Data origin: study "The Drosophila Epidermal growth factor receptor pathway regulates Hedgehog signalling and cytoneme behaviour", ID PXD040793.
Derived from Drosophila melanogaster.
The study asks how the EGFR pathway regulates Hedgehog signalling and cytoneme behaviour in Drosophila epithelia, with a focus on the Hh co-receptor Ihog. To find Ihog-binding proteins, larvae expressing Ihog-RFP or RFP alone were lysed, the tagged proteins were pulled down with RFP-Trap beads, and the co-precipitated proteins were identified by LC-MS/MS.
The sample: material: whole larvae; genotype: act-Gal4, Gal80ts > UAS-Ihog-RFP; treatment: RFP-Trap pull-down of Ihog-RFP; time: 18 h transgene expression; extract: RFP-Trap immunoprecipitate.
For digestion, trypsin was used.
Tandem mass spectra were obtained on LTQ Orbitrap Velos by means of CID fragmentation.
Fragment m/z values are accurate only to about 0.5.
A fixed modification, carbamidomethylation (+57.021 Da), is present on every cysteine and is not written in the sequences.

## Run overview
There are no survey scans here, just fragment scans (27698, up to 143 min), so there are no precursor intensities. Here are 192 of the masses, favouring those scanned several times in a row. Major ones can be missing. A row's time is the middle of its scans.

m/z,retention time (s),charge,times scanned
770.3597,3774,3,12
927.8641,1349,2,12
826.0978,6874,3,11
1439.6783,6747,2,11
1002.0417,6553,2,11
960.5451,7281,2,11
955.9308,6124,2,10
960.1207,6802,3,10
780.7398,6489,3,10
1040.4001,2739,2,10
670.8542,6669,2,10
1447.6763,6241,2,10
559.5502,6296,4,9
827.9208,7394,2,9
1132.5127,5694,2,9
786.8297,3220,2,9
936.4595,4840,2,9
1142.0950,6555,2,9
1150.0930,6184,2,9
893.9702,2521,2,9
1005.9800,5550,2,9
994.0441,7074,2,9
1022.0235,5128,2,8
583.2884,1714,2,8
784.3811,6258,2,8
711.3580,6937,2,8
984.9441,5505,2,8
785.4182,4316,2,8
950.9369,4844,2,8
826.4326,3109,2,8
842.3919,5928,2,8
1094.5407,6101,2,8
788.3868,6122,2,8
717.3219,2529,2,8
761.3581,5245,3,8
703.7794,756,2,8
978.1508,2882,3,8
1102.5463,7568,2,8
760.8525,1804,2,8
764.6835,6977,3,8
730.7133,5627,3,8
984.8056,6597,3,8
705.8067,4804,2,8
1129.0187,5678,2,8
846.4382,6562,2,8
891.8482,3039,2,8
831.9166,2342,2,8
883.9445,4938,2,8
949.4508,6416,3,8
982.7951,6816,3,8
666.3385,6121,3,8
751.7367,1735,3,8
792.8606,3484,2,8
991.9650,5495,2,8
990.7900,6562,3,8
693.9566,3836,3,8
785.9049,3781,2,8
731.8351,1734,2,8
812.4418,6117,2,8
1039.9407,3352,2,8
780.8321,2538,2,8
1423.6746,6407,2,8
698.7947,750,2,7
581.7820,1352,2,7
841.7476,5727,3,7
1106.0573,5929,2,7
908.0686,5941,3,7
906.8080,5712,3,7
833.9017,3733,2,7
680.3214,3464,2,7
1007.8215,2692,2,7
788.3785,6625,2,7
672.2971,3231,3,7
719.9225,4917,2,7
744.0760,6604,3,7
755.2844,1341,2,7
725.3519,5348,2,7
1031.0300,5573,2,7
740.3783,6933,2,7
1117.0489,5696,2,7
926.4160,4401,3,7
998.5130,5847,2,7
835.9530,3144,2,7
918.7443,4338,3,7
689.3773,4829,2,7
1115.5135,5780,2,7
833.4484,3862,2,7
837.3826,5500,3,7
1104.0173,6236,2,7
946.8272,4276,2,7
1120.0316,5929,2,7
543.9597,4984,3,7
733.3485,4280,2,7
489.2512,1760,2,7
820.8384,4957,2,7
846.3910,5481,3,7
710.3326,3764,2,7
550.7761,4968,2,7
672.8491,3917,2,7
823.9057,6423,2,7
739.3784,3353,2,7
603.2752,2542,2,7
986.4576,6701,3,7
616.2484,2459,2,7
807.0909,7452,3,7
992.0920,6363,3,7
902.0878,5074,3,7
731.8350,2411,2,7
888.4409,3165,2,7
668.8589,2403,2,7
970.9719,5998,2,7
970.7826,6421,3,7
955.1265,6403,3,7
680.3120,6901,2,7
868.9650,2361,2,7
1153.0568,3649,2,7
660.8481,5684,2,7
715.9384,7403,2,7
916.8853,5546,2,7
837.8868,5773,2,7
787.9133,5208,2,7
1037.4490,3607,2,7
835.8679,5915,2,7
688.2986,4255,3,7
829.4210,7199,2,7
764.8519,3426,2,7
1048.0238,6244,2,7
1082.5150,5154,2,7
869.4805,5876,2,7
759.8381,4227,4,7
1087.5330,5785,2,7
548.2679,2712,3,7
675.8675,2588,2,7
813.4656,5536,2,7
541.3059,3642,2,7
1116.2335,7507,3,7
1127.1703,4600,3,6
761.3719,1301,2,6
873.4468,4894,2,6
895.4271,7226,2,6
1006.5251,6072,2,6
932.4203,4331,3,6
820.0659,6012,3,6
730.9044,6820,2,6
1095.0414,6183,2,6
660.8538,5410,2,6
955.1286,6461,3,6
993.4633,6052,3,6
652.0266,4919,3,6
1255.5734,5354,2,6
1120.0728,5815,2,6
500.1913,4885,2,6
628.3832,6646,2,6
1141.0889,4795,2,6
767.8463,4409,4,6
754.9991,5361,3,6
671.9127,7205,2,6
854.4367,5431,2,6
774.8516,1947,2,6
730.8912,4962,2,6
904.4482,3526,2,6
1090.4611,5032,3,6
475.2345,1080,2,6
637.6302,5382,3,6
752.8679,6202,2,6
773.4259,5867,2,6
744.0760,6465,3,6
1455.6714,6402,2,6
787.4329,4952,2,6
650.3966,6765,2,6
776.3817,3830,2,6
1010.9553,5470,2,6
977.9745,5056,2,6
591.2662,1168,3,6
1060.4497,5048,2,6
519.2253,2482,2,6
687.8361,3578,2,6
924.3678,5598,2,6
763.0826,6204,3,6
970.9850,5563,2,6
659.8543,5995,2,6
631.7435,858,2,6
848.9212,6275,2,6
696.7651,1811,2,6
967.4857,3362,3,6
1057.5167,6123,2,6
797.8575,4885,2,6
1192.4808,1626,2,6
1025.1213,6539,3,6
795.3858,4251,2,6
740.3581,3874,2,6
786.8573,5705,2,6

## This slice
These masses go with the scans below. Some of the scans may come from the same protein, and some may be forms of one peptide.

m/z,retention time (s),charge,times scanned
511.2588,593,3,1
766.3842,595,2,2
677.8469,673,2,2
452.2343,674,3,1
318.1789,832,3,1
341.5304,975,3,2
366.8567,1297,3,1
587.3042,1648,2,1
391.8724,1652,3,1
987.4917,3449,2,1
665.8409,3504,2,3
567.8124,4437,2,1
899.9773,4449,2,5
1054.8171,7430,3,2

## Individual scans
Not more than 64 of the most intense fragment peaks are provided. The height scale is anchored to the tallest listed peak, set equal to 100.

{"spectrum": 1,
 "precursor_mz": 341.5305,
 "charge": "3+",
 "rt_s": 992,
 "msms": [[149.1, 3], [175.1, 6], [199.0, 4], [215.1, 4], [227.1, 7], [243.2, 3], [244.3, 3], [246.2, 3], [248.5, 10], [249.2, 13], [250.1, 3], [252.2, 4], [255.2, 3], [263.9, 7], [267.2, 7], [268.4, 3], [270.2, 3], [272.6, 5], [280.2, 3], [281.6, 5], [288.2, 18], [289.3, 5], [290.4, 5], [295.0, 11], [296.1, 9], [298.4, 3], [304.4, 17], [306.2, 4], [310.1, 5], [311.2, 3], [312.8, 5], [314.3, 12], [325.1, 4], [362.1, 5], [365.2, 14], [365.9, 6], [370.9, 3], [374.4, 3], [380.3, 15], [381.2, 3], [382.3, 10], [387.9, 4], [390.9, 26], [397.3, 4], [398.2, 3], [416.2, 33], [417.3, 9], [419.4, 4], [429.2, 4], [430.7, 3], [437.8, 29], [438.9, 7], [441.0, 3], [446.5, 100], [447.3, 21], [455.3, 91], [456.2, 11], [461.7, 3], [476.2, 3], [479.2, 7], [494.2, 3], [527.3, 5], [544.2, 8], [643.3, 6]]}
First choice: LEHVQQLR (almost certain)
Protein: Fat-body protein 1 (Fbp1, Q04691)
Peak annotations: 175.1 (y1), 288.2 (y2), 416.2 (y3), 643.3 (y5), 390.9 (y6++), 455.3 (y7++), 380.3 (b3), 479.2 (b4), 304.4 (b5++), 446.5 (y7-H2O++), 362.1 (b3-H2O), 295.0 (b5-H2O++), 215.1 (a2), 381.2 (b3 iso1), 417.3 (y3 iso1)

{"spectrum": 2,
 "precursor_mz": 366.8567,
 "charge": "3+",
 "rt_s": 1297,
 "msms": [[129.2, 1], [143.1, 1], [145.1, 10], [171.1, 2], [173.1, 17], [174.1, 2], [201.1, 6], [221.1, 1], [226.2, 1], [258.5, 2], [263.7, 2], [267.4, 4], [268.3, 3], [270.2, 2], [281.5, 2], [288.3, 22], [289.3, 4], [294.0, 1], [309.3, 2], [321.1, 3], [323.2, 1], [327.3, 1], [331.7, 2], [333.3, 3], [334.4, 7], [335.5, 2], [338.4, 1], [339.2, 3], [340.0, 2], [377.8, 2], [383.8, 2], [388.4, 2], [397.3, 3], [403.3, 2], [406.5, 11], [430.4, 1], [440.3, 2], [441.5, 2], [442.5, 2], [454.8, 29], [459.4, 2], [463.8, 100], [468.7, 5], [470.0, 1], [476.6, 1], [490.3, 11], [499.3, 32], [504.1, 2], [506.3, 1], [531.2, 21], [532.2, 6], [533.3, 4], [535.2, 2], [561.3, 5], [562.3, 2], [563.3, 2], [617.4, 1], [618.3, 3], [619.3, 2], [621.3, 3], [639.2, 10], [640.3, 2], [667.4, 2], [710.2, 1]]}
First choice: TADGHTIDLR (almost certain)
Protein: Larval serum protein 1 beta chain (Lsp1beta, P11996)
Peak annotations: 288.3 (y2), 309.3 (y5++), 377.8 (y6++), 463.8 (y8++), 499.3 (y9++), 173.1 (b2), 454.8 (y8-H2O++), 490.3 (y9-H2O++), 145.1 (a2 or y2++), 406.5 (y7++ or b8++)

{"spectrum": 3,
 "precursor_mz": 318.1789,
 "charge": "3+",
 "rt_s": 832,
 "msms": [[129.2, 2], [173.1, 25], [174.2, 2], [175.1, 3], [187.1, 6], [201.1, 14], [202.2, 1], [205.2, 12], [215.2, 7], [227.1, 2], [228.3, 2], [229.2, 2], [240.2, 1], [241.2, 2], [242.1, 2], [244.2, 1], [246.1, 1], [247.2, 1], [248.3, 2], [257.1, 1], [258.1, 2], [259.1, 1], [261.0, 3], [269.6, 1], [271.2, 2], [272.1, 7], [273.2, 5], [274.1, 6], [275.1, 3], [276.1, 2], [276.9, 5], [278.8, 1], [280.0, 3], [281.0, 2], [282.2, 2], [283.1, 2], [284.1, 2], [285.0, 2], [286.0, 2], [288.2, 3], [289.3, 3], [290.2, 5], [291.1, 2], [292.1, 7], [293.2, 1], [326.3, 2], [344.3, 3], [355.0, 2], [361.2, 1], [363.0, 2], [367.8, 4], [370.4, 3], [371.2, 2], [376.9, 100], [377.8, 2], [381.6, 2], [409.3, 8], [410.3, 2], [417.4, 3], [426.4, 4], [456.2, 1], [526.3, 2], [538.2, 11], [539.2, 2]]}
First choice: TVTIEPHR (almost certain)
Protein: rRNA 2'-O-methyltransferase fibrillarin (Fib, Q9W1V3)
Peak annotations: 175.1 (y1), 409.3 (y3), 205.2 (y3++), 538.2 (y4), 326.3 (y5++), 376.9 (y6++), 426.4 (y7++), 201.1 (b2), 173.1 (a2), 274.1 (a3), 410.3 (y3 iso1), 539.2 (y4 iso1)

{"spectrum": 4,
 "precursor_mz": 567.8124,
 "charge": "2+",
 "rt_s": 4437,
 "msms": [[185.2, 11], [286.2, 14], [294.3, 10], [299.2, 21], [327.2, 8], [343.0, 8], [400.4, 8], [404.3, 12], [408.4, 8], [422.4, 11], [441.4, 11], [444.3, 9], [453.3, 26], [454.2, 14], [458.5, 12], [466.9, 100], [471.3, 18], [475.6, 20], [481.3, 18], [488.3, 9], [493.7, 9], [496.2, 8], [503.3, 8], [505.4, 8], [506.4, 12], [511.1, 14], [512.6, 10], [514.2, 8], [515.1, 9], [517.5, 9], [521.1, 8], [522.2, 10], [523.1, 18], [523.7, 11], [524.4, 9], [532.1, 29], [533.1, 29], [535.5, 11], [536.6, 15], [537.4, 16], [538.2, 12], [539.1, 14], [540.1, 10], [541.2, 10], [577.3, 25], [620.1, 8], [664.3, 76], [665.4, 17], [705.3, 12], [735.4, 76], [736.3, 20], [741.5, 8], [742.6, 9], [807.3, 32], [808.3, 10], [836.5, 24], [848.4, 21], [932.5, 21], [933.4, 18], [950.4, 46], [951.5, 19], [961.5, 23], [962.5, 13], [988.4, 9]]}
First choice: ALNTALEQFK (almost certain)
Protein: D-2-hydroxyglutarate dehydrogenase, mitochondrial (CG3835, A0A0F6QCQ6)
Peak annotations: 294.3 (y2), 422.4 (y3), 664.3 (y5), 735.4 (y6), 836.5 (y7), 950.4 (y8), 185.2 (b2), 299.2 (b3), 400.4 (b4), 471.3 (b5), 988.4 (b9), 932.5 (y8-H2O), 466.9 (y8-H2O++), 453.3 (b5-H2O), 665.4 (y5 iso1), 736.3 (y6 iso1), 951.5 (y8 iso1)

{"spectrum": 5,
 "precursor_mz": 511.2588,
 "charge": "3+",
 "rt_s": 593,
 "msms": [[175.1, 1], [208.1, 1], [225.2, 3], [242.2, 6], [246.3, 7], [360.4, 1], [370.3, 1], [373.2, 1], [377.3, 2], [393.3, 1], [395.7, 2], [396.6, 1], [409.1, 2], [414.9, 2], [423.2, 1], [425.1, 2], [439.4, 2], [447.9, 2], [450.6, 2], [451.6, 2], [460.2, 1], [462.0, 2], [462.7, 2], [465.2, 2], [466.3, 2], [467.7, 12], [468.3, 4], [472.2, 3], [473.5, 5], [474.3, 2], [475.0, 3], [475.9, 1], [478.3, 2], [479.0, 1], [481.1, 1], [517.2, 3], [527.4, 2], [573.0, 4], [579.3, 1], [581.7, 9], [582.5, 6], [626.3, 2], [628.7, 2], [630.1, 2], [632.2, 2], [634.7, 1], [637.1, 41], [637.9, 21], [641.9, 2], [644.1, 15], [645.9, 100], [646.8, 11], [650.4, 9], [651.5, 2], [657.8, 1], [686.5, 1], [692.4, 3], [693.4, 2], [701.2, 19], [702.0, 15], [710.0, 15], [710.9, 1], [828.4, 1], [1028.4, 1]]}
First choice: IQQENESAKEEVK (almost certain)
Protein: Kinesin heavy chain (Khc, P17210)
Peak annotations: 246.3 (y2), 395.7 (y7++), 517.2 (y9++), 581.7 (y10++), 645.9 (y11++), 710.0 (y12++), 242.2 (b2), 644.1 (b11++), 573.0 (y10-H2O++), 637.1 (y11-H2O++), 467.7 (y12-H2O+++), 225.2 (b2-NH3), 701.2 (y12-H2O++ or y12-NH3++)

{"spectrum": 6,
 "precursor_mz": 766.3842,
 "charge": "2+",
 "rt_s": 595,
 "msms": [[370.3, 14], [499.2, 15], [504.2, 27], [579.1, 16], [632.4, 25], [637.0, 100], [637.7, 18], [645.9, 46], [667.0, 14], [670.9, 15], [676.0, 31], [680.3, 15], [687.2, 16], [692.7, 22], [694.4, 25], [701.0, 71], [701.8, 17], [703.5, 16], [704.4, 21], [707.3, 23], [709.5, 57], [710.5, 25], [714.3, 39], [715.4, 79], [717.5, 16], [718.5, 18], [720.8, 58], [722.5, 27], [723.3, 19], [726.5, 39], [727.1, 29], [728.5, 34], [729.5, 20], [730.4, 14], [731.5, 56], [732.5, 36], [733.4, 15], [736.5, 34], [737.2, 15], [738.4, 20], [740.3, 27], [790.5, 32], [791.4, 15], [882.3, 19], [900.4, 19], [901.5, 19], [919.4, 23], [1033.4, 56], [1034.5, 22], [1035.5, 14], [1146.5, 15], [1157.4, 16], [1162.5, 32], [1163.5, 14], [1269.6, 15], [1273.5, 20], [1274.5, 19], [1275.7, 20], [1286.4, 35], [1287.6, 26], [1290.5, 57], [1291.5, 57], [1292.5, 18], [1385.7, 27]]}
First choice: IQQENESAKEEVK (almost certain)
Protein: Kinesin heavy chain (Khc, P17210)
Peak annotations: 504.2 (y4), 632.4 (y5), 790.5 (y7), 919.4 (y8), 1033.4 (y9), 1162.5 (y10), 1290.5 (y11), 645.9 (y11++), 370.3 (b3), 499.2 (b4), 900.4 (b8), 1157.4 (b10), 1286.4 (b11), 1385.7 (b12), 882.3 (b8-H2O), 791.4 (y7 iso1), 1034.5 (y9 iso1), 1163.5 (y10 iso1), 1287.6 (b11 iso1), 1291.5 (y11 iso1)

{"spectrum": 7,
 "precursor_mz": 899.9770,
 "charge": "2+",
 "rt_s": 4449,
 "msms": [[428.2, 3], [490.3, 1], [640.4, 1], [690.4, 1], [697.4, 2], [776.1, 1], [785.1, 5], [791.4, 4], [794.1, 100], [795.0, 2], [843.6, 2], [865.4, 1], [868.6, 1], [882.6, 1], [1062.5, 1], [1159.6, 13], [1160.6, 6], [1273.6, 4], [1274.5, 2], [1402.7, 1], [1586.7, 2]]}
First choice: IVPSENPGDVTTVETIK (almost certain)
Protein: Uncharacterized protein, isoform A (Dmel\CG44245, Q9W2J5)
Peak annotations: 490.3 (y4), 690.4 (y6), 791.4 (y7), 1159.6 (y11), 1273.6 (y12), 794.1 (y15++), 640.4 (b6), 785.1 (y15-H2O++), 1160.6 (y11 iso1), 1274.5 (y12 iso1)

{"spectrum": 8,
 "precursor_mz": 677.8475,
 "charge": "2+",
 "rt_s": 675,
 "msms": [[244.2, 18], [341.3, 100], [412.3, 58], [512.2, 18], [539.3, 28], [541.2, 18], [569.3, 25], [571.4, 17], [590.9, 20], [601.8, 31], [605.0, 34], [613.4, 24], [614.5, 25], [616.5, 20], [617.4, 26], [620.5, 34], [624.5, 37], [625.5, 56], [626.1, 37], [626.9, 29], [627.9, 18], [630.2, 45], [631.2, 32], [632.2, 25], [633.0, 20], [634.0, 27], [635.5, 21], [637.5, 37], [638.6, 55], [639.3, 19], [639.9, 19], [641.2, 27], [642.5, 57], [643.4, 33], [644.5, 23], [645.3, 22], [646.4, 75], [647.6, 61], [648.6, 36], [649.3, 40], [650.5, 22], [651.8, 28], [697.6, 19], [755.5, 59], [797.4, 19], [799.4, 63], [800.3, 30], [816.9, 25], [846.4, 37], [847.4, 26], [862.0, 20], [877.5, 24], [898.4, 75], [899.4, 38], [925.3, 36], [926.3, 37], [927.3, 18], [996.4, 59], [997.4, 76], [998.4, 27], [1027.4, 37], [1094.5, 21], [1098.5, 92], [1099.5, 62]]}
First choice: QKAEVEEEAPPK (almost certain)
Protein: CG12909 protein (Dmel\CG12909, Q7K0D3)
Peak annotations: 244.2 (y2), 341.3 (y3), 412.3 (y4), 541.2 (y5), 799.4 (y7), 898.4 (y8), 1027.4 (y9), 1098.5 (y10), 539.3 (b5-NH3), 797.4 (b7-NH3), 996.4 (b9-H2O), 1094.5 (b10-NH3), 605.0 (b11++ or y11-H2O++), 800.3 (y7 iso1), 899.4 (y8 iso1), 1099.5 (y10 iso1)

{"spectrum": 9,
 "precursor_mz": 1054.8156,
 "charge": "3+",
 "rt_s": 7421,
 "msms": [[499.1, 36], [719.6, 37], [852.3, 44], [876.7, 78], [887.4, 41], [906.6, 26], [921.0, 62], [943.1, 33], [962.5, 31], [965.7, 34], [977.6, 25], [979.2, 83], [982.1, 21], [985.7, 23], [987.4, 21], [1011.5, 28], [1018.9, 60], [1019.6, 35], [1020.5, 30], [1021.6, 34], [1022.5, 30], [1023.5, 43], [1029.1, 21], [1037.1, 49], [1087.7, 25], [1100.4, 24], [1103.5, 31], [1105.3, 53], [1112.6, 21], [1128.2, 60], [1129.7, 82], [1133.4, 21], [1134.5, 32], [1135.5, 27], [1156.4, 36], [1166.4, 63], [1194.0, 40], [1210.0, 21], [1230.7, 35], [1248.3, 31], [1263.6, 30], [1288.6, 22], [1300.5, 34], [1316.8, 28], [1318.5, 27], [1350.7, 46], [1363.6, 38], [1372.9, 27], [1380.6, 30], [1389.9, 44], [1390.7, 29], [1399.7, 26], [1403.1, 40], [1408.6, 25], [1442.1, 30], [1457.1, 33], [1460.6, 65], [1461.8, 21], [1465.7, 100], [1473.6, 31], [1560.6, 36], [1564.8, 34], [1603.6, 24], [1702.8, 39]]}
First choice: TDSTENEVNDAINSIVAAANNNGEAEDAVSK (highly likely)
Protein: Protein clueless (clu, A1ZAB5)
Peak annotations: 719.6 (y7), 1019.6 (y10), 1133.4 (y11), 1318.5 (y13), 1389.9 (y14), 1460.6 (y15), 1194.0 (y24++), 1603.6 (b15), 1702.8 (b16), 852.3 (b16++), 887.4 (b17++), 1129.7 (b22++), 1380.6 (b27++), 1461.8 (y15 iso1)

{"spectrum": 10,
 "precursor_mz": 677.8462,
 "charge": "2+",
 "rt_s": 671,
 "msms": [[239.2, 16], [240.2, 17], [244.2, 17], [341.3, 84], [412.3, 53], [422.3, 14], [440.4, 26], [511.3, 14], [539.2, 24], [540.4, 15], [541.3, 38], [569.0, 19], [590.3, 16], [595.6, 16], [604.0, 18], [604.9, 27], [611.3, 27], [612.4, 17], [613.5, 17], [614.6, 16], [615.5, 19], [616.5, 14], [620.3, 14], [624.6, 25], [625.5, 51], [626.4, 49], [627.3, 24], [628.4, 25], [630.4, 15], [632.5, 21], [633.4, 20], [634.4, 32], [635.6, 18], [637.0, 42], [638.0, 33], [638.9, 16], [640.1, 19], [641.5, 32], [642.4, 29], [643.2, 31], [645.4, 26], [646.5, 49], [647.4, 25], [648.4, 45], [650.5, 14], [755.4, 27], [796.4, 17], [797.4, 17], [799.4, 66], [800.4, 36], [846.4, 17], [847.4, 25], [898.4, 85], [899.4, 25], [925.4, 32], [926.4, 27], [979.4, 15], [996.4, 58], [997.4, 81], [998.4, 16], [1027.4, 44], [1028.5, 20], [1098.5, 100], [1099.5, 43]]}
Same precursor as scan 8 and at about the same time. The peaks in common include scan 8's y2, y3, y4, y5, y7, y8, y9 and y10.
First choice: QKAEVEEEAPPK (almost certain)
Protein: CG12909 protein (Dmel\CG12909, Q7K0D3)
Peak annotations: 244.2 (y2), 341.3 (y3), 412.3 (y4), 541.3 (y5), 799.4 (y7), 898.4 (y8), 1027.4 (y9), 1098.5 (y10), 239.2 (b2-H2O), 240.2 (b2-NH3), 539.2 (b5-NH3), 796.4 (b7-H2O), 604.9 (b11++ or y11-H2O++), 800.4 (y7 iso1), 899.4 (y8 iso1), 1028.5 (y9 iso1), 1099.5 (y10 iso1)

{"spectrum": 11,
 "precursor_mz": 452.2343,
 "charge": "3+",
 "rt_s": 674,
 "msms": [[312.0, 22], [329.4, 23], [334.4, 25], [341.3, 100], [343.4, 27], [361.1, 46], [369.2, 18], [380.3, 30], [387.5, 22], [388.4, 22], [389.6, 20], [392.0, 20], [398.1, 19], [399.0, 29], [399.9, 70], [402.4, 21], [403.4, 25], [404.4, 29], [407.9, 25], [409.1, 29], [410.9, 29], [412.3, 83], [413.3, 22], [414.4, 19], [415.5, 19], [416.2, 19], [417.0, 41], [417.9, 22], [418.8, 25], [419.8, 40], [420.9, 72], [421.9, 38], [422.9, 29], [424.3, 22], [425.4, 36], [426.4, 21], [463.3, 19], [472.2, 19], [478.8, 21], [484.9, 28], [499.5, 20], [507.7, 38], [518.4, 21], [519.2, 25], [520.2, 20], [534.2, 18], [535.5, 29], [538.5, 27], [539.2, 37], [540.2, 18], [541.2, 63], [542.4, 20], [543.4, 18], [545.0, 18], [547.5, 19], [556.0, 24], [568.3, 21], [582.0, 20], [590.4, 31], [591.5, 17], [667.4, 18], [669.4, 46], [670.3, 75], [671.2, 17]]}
The same neutral mass as scan 8, at another charge and at about the same time. The peaks in common include that scan's y3, y4 and y5.
First choice: QKAEVEEEAPPK (highly likely)
Protein: CG12909 protein (Dmel\CG12909, Q7K0D3)
Peak annotations: 341.3 (y3), 412.3 (y4), 541.2 (y5), 670.3 (y6), 343.4 (b6++), 407.9 (b7++), 472.2 (b8++), 507.7 (b9++), 413.3 (y4 iso1), 542.4 (y5 iso1), 671.2 (y6 iso1)

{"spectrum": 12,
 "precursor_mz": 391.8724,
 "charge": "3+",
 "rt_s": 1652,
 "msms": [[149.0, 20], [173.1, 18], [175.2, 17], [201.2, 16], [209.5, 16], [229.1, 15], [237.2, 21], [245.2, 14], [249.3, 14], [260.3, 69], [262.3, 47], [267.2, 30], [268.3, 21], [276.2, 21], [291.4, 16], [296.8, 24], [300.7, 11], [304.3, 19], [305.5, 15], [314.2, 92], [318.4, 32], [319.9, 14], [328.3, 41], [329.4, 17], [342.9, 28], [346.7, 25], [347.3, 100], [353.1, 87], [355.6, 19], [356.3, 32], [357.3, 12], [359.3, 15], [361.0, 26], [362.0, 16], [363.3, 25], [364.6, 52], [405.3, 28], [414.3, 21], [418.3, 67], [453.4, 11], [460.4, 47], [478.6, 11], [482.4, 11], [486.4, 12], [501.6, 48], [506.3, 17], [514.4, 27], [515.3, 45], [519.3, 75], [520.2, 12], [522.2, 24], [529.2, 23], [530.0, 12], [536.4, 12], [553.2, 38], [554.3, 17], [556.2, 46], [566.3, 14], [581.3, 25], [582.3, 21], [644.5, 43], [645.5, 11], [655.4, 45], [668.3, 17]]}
First choice: VHGDFVTAATR (almost certain)
Protein: Protein clueless (clu, A1ZAB5)
Peak annotations: 175.2 (y1), 276.2 (y2), 347.3 (y3), 418.3 (y4), 519.3 (y5), 260.3 (y5++), 237.2 (b2), 655.4 (b6), 328.3 (b6++), 414.3 (b8++), 520.2 (y5 iso1)

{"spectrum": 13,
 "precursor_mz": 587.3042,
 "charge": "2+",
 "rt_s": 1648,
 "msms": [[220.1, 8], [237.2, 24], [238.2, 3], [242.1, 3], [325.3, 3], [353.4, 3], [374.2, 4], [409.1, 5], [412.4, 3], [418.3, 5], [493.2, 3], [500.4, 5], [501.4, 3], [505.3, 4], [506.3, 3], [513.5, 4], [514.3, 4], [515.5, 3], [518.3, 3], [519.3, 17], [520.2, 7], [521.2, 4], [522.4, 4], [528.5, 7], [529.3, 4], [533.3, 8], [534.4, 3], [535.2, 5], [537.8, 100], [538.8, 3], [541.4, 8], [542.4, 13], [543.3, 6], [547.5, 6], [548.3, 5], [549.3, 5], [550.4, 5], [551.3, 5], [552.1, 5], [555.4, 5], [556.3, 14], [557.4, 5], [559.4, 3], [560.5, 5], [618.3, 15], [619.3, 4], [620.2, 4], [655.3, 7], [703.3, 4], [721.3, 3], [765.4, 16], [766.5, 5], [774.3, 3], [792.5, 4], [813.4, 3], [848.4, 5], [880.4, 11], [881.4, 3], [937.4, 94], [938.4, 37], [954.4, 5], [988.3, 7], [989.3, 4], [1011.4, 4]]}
The same neutral mass as scan 12, at another charge and at about the same time. Shared peaks include that scan's b2, b6, y4 and y5.
First choice: VHGDFVTAATR (almost certain)
Protein: Protein clueless (clu, A1ZAB5)
Peak annotations: 418.3 (y4), 519.3 (y5), 618.3 (y6), 765.4 (y7), 880.4 (y8), 937.4 (y9), 537.8 (y10++), 237.2 (b2), 409.1 (b4), 556.3 (b5), 655.3 (b6), 520.2 (y5 iso1), 557.4 (b5 iso1), 619.3 (y6 iso1), 766.5 (y7 iso1), 881.4 (y8 iso1), 938.4 (y9 iso1)

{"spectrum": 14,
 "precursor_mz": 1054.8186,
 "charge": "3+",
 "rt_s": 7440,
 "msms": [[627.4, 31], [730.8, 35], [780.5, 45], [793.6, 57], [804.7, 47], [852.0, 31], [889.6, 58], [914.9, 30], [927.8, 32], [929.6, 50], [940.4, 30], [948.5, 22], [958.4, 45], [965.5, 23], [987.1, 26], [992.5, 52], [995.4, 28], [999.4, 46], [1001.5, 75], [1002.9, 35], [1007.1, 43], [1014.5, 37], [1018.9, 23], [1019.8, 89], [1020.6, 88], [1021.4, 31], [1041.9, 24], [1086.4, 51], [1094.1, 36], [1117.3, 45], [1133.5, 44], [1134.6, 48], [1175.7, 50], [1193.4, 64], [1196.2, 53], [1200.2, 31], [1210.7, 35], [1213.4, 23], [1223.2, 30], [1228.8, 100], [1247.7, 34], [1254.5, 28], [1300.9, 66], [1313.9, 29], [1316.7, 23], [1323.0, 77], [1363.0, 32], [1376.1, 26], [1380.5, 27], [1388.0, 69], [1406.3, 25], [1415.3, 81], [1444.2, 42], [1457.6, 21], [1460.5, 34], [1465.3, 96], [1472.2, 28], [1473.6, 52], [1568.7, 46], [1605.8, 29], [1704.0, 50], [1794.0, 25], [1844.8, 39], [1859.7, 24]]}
Same precursor as scan 9 and at about the same time. Shared peaks include scan 9's b16++, b27++ and y11.
First choice: TDSTENEVNDAINSIVAAANNNGEAEDAVSK (highly likely)
Protein: Protein clueless (clu, A1ZAB5)
Peak annotations: 1133.5 (y11), 1247.7 (y12), 730.8 (y15++), 780.5 (y16++), 1193.4 (y24++), 852.0 (b16++), 1844.8 (b18), 958.4 (b19++), 1323.0 (b26++), 1380.5 (b27++), 1465.3 (b29++), 1313.9 (b26-H2O++), 1473.6 (y29++ or b14-NH3)

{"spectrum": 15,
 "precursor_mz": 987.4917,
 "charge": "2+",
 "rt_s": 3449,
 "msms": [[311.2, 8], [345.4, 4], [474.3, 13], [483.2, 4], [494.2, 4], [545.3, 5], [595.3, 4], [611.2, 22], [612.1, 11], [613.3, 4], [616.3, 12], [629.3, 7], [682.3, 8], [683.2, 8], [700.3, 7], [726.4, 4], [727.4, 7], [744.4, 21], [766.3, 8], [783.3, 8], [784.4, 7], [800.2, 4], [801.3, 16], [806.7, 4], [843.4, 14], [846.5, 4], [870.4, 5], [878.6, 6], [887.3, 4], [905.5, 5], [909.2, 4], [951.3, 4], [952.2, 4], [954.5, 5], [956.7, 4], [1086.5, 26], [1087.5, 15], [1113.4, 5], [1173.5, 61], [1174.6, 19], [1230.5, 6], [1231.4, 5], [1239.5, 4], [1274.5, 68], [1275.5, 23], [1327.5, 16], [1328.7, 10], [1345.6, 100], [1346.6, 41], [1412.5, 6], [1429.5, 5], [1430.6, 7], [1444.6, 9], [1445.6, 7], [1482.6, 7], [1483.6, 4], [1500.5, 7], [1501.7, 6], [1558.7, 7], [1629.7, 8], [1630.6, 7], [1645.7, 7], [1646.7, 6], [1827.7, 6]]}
First choice: EAQSNVATSNEVQAAEVVK (almost certain)
Protein: Protein clueless (clu, A1ZAB5)
Peak annotations: 474.3 (y4), 545.3 (y5), 616.3 (y6), 744.4 (y7), 843.4 (y8), 1086.5 (y10), 1173.5 (y11), 1274.5 (y12), 1345.6 (y13), 1444.6 (y14), 1558.7 (y15), 1645.7 (y16), 887.3 (y17++), 629.3 (b6), 700.3 (b7), 801.3 (b8), 1230.5 (b12), 1429.5 (b14), 1500.5 (b15), 1629.7 (b16), 1827.7 (b18), 726.4 (y7-H2O), 727.4 (y7-NH3), 954.5 (y9-H2O), 1327.5 (y13-H2O), 611.2 (b6-H2O), 682.3 (b7-H2O), 783.3 (b8-H2O), 870.4 (b9-H2O), 1113.4 (b11-H2O), 1412.5 (b14-NH3), 1482.6 (b15-H2O), 1087.5 (y10 iso1), 1174.6 (y11 iso1), 1231.4 (b12 iso1), 1275.5 (y12 iso1), 1328.7 (y13-H2O iso1), 1346.6 (y13 iso1), 1445.6 (y14 iso1), 1501.7 (b15 iso1), 1630.6 (b16 iso1), 1646.7 (y16 iso1)

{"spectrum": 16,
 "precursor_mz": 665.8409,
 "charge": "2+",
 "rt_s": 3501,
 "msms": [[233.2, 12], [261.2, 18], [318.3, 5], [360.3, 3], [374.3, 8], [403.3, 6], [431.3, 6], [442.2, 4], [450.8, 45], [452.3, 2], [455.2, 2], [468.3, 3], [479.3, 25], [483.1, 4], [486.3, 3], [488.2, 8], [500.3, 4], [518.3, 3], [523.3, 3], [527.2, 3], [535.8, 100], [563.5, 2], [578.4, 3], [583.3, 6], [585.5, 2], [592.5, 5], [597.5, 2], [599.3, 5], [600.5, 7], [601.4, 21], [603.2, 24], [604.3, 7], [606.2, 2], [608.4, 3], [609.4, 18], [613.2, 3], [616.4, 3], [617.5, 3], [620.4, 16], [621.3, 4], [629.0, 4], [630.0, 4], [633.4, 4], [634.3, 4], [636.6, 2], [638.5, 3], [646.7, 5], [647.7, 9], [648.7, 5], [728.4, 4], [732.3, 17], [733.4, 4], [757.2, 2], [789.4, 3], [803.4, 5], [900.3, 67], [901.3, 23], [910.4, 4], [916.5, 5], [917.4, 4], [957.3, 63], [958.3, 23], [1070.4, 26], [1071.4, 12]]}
First choice: IFLGPAEDQQGR (almost certain)
Protein: Fat-body protein 1 (Fbp1, Q04691)
Peak annotations: 360.3 (y3), 488.2 (y4), 603.2 (y5), 732.3 (y6), 803.4 (y7), 900.3 (y8), 450.8 (y8++), 957.3 (y9), 479.3 (y9++), 1070.4 (y10), 535.8 (y10++), 609.4 (y11++), 261.2 (b2), 374.3 (b3), 431.3 (b4), 599.3 (b6), 728.4 (b7), 233.2 (a2), 403.3 (a4), 500.3 (a5), 604.3 (y5 iso1), 733.4 (y6 iso1), 901.3 (y8 iso1), 958.3 (y9 iso1), 1071.4 (y10 iso1)

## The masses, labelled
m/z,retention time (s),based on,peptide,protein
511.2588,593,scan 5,IQQENESAKEEVK,Khc
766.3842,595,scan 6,IQQENESAKEEVK,Khc
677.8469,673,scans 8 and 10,QKAEVEEEAPPK,CG12909 protein (Q7K0D3)
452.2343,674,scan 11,QKAEVEEEAPPK,CG12909 protein (Q7K0D3)
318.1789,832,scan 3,TVTIEPHR,Fib
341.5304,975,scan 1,LEHVQQLR,Fbp1
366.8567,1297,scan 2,TADGHTIDLR,Lsp1beta
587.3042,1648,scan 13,VHGDFVTAATR,clu
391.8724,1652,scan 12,VHGDFVTAATR,clu
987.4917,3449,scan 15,EAQSNVATSNEVQAAEVVK,clu
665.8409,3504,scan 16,IFLGPAEDQQGR,Fbp1
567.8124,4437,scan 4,ALNTALEQFK,"D-2-hydroxyglutarate dehydrogenase, mitochondrial (A0A0F6QCQ6)"
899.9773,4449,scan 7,IVPSENPGDVTTVETIK,"Uncharacterized protein, isoform A (Q9W2J5)"
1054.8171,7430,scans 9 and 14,TDSTENEVNDAINSIVAAANNNGEAEDAVSK,clu

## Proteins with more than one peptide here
- Scans 1 and 16: 2 peptides of Fat-body protein 1 (Fbp1, Q04691). These scans cover residues 106-113 and 857-868 of its 1029 residues.
- Scans 9, 12, 13, 14 and 15: 3 peptides of Protein clueless (clu, A1ZAB5). These scans cover residues 474-484, 784-802 and 1392-1422 of its 1448 residues.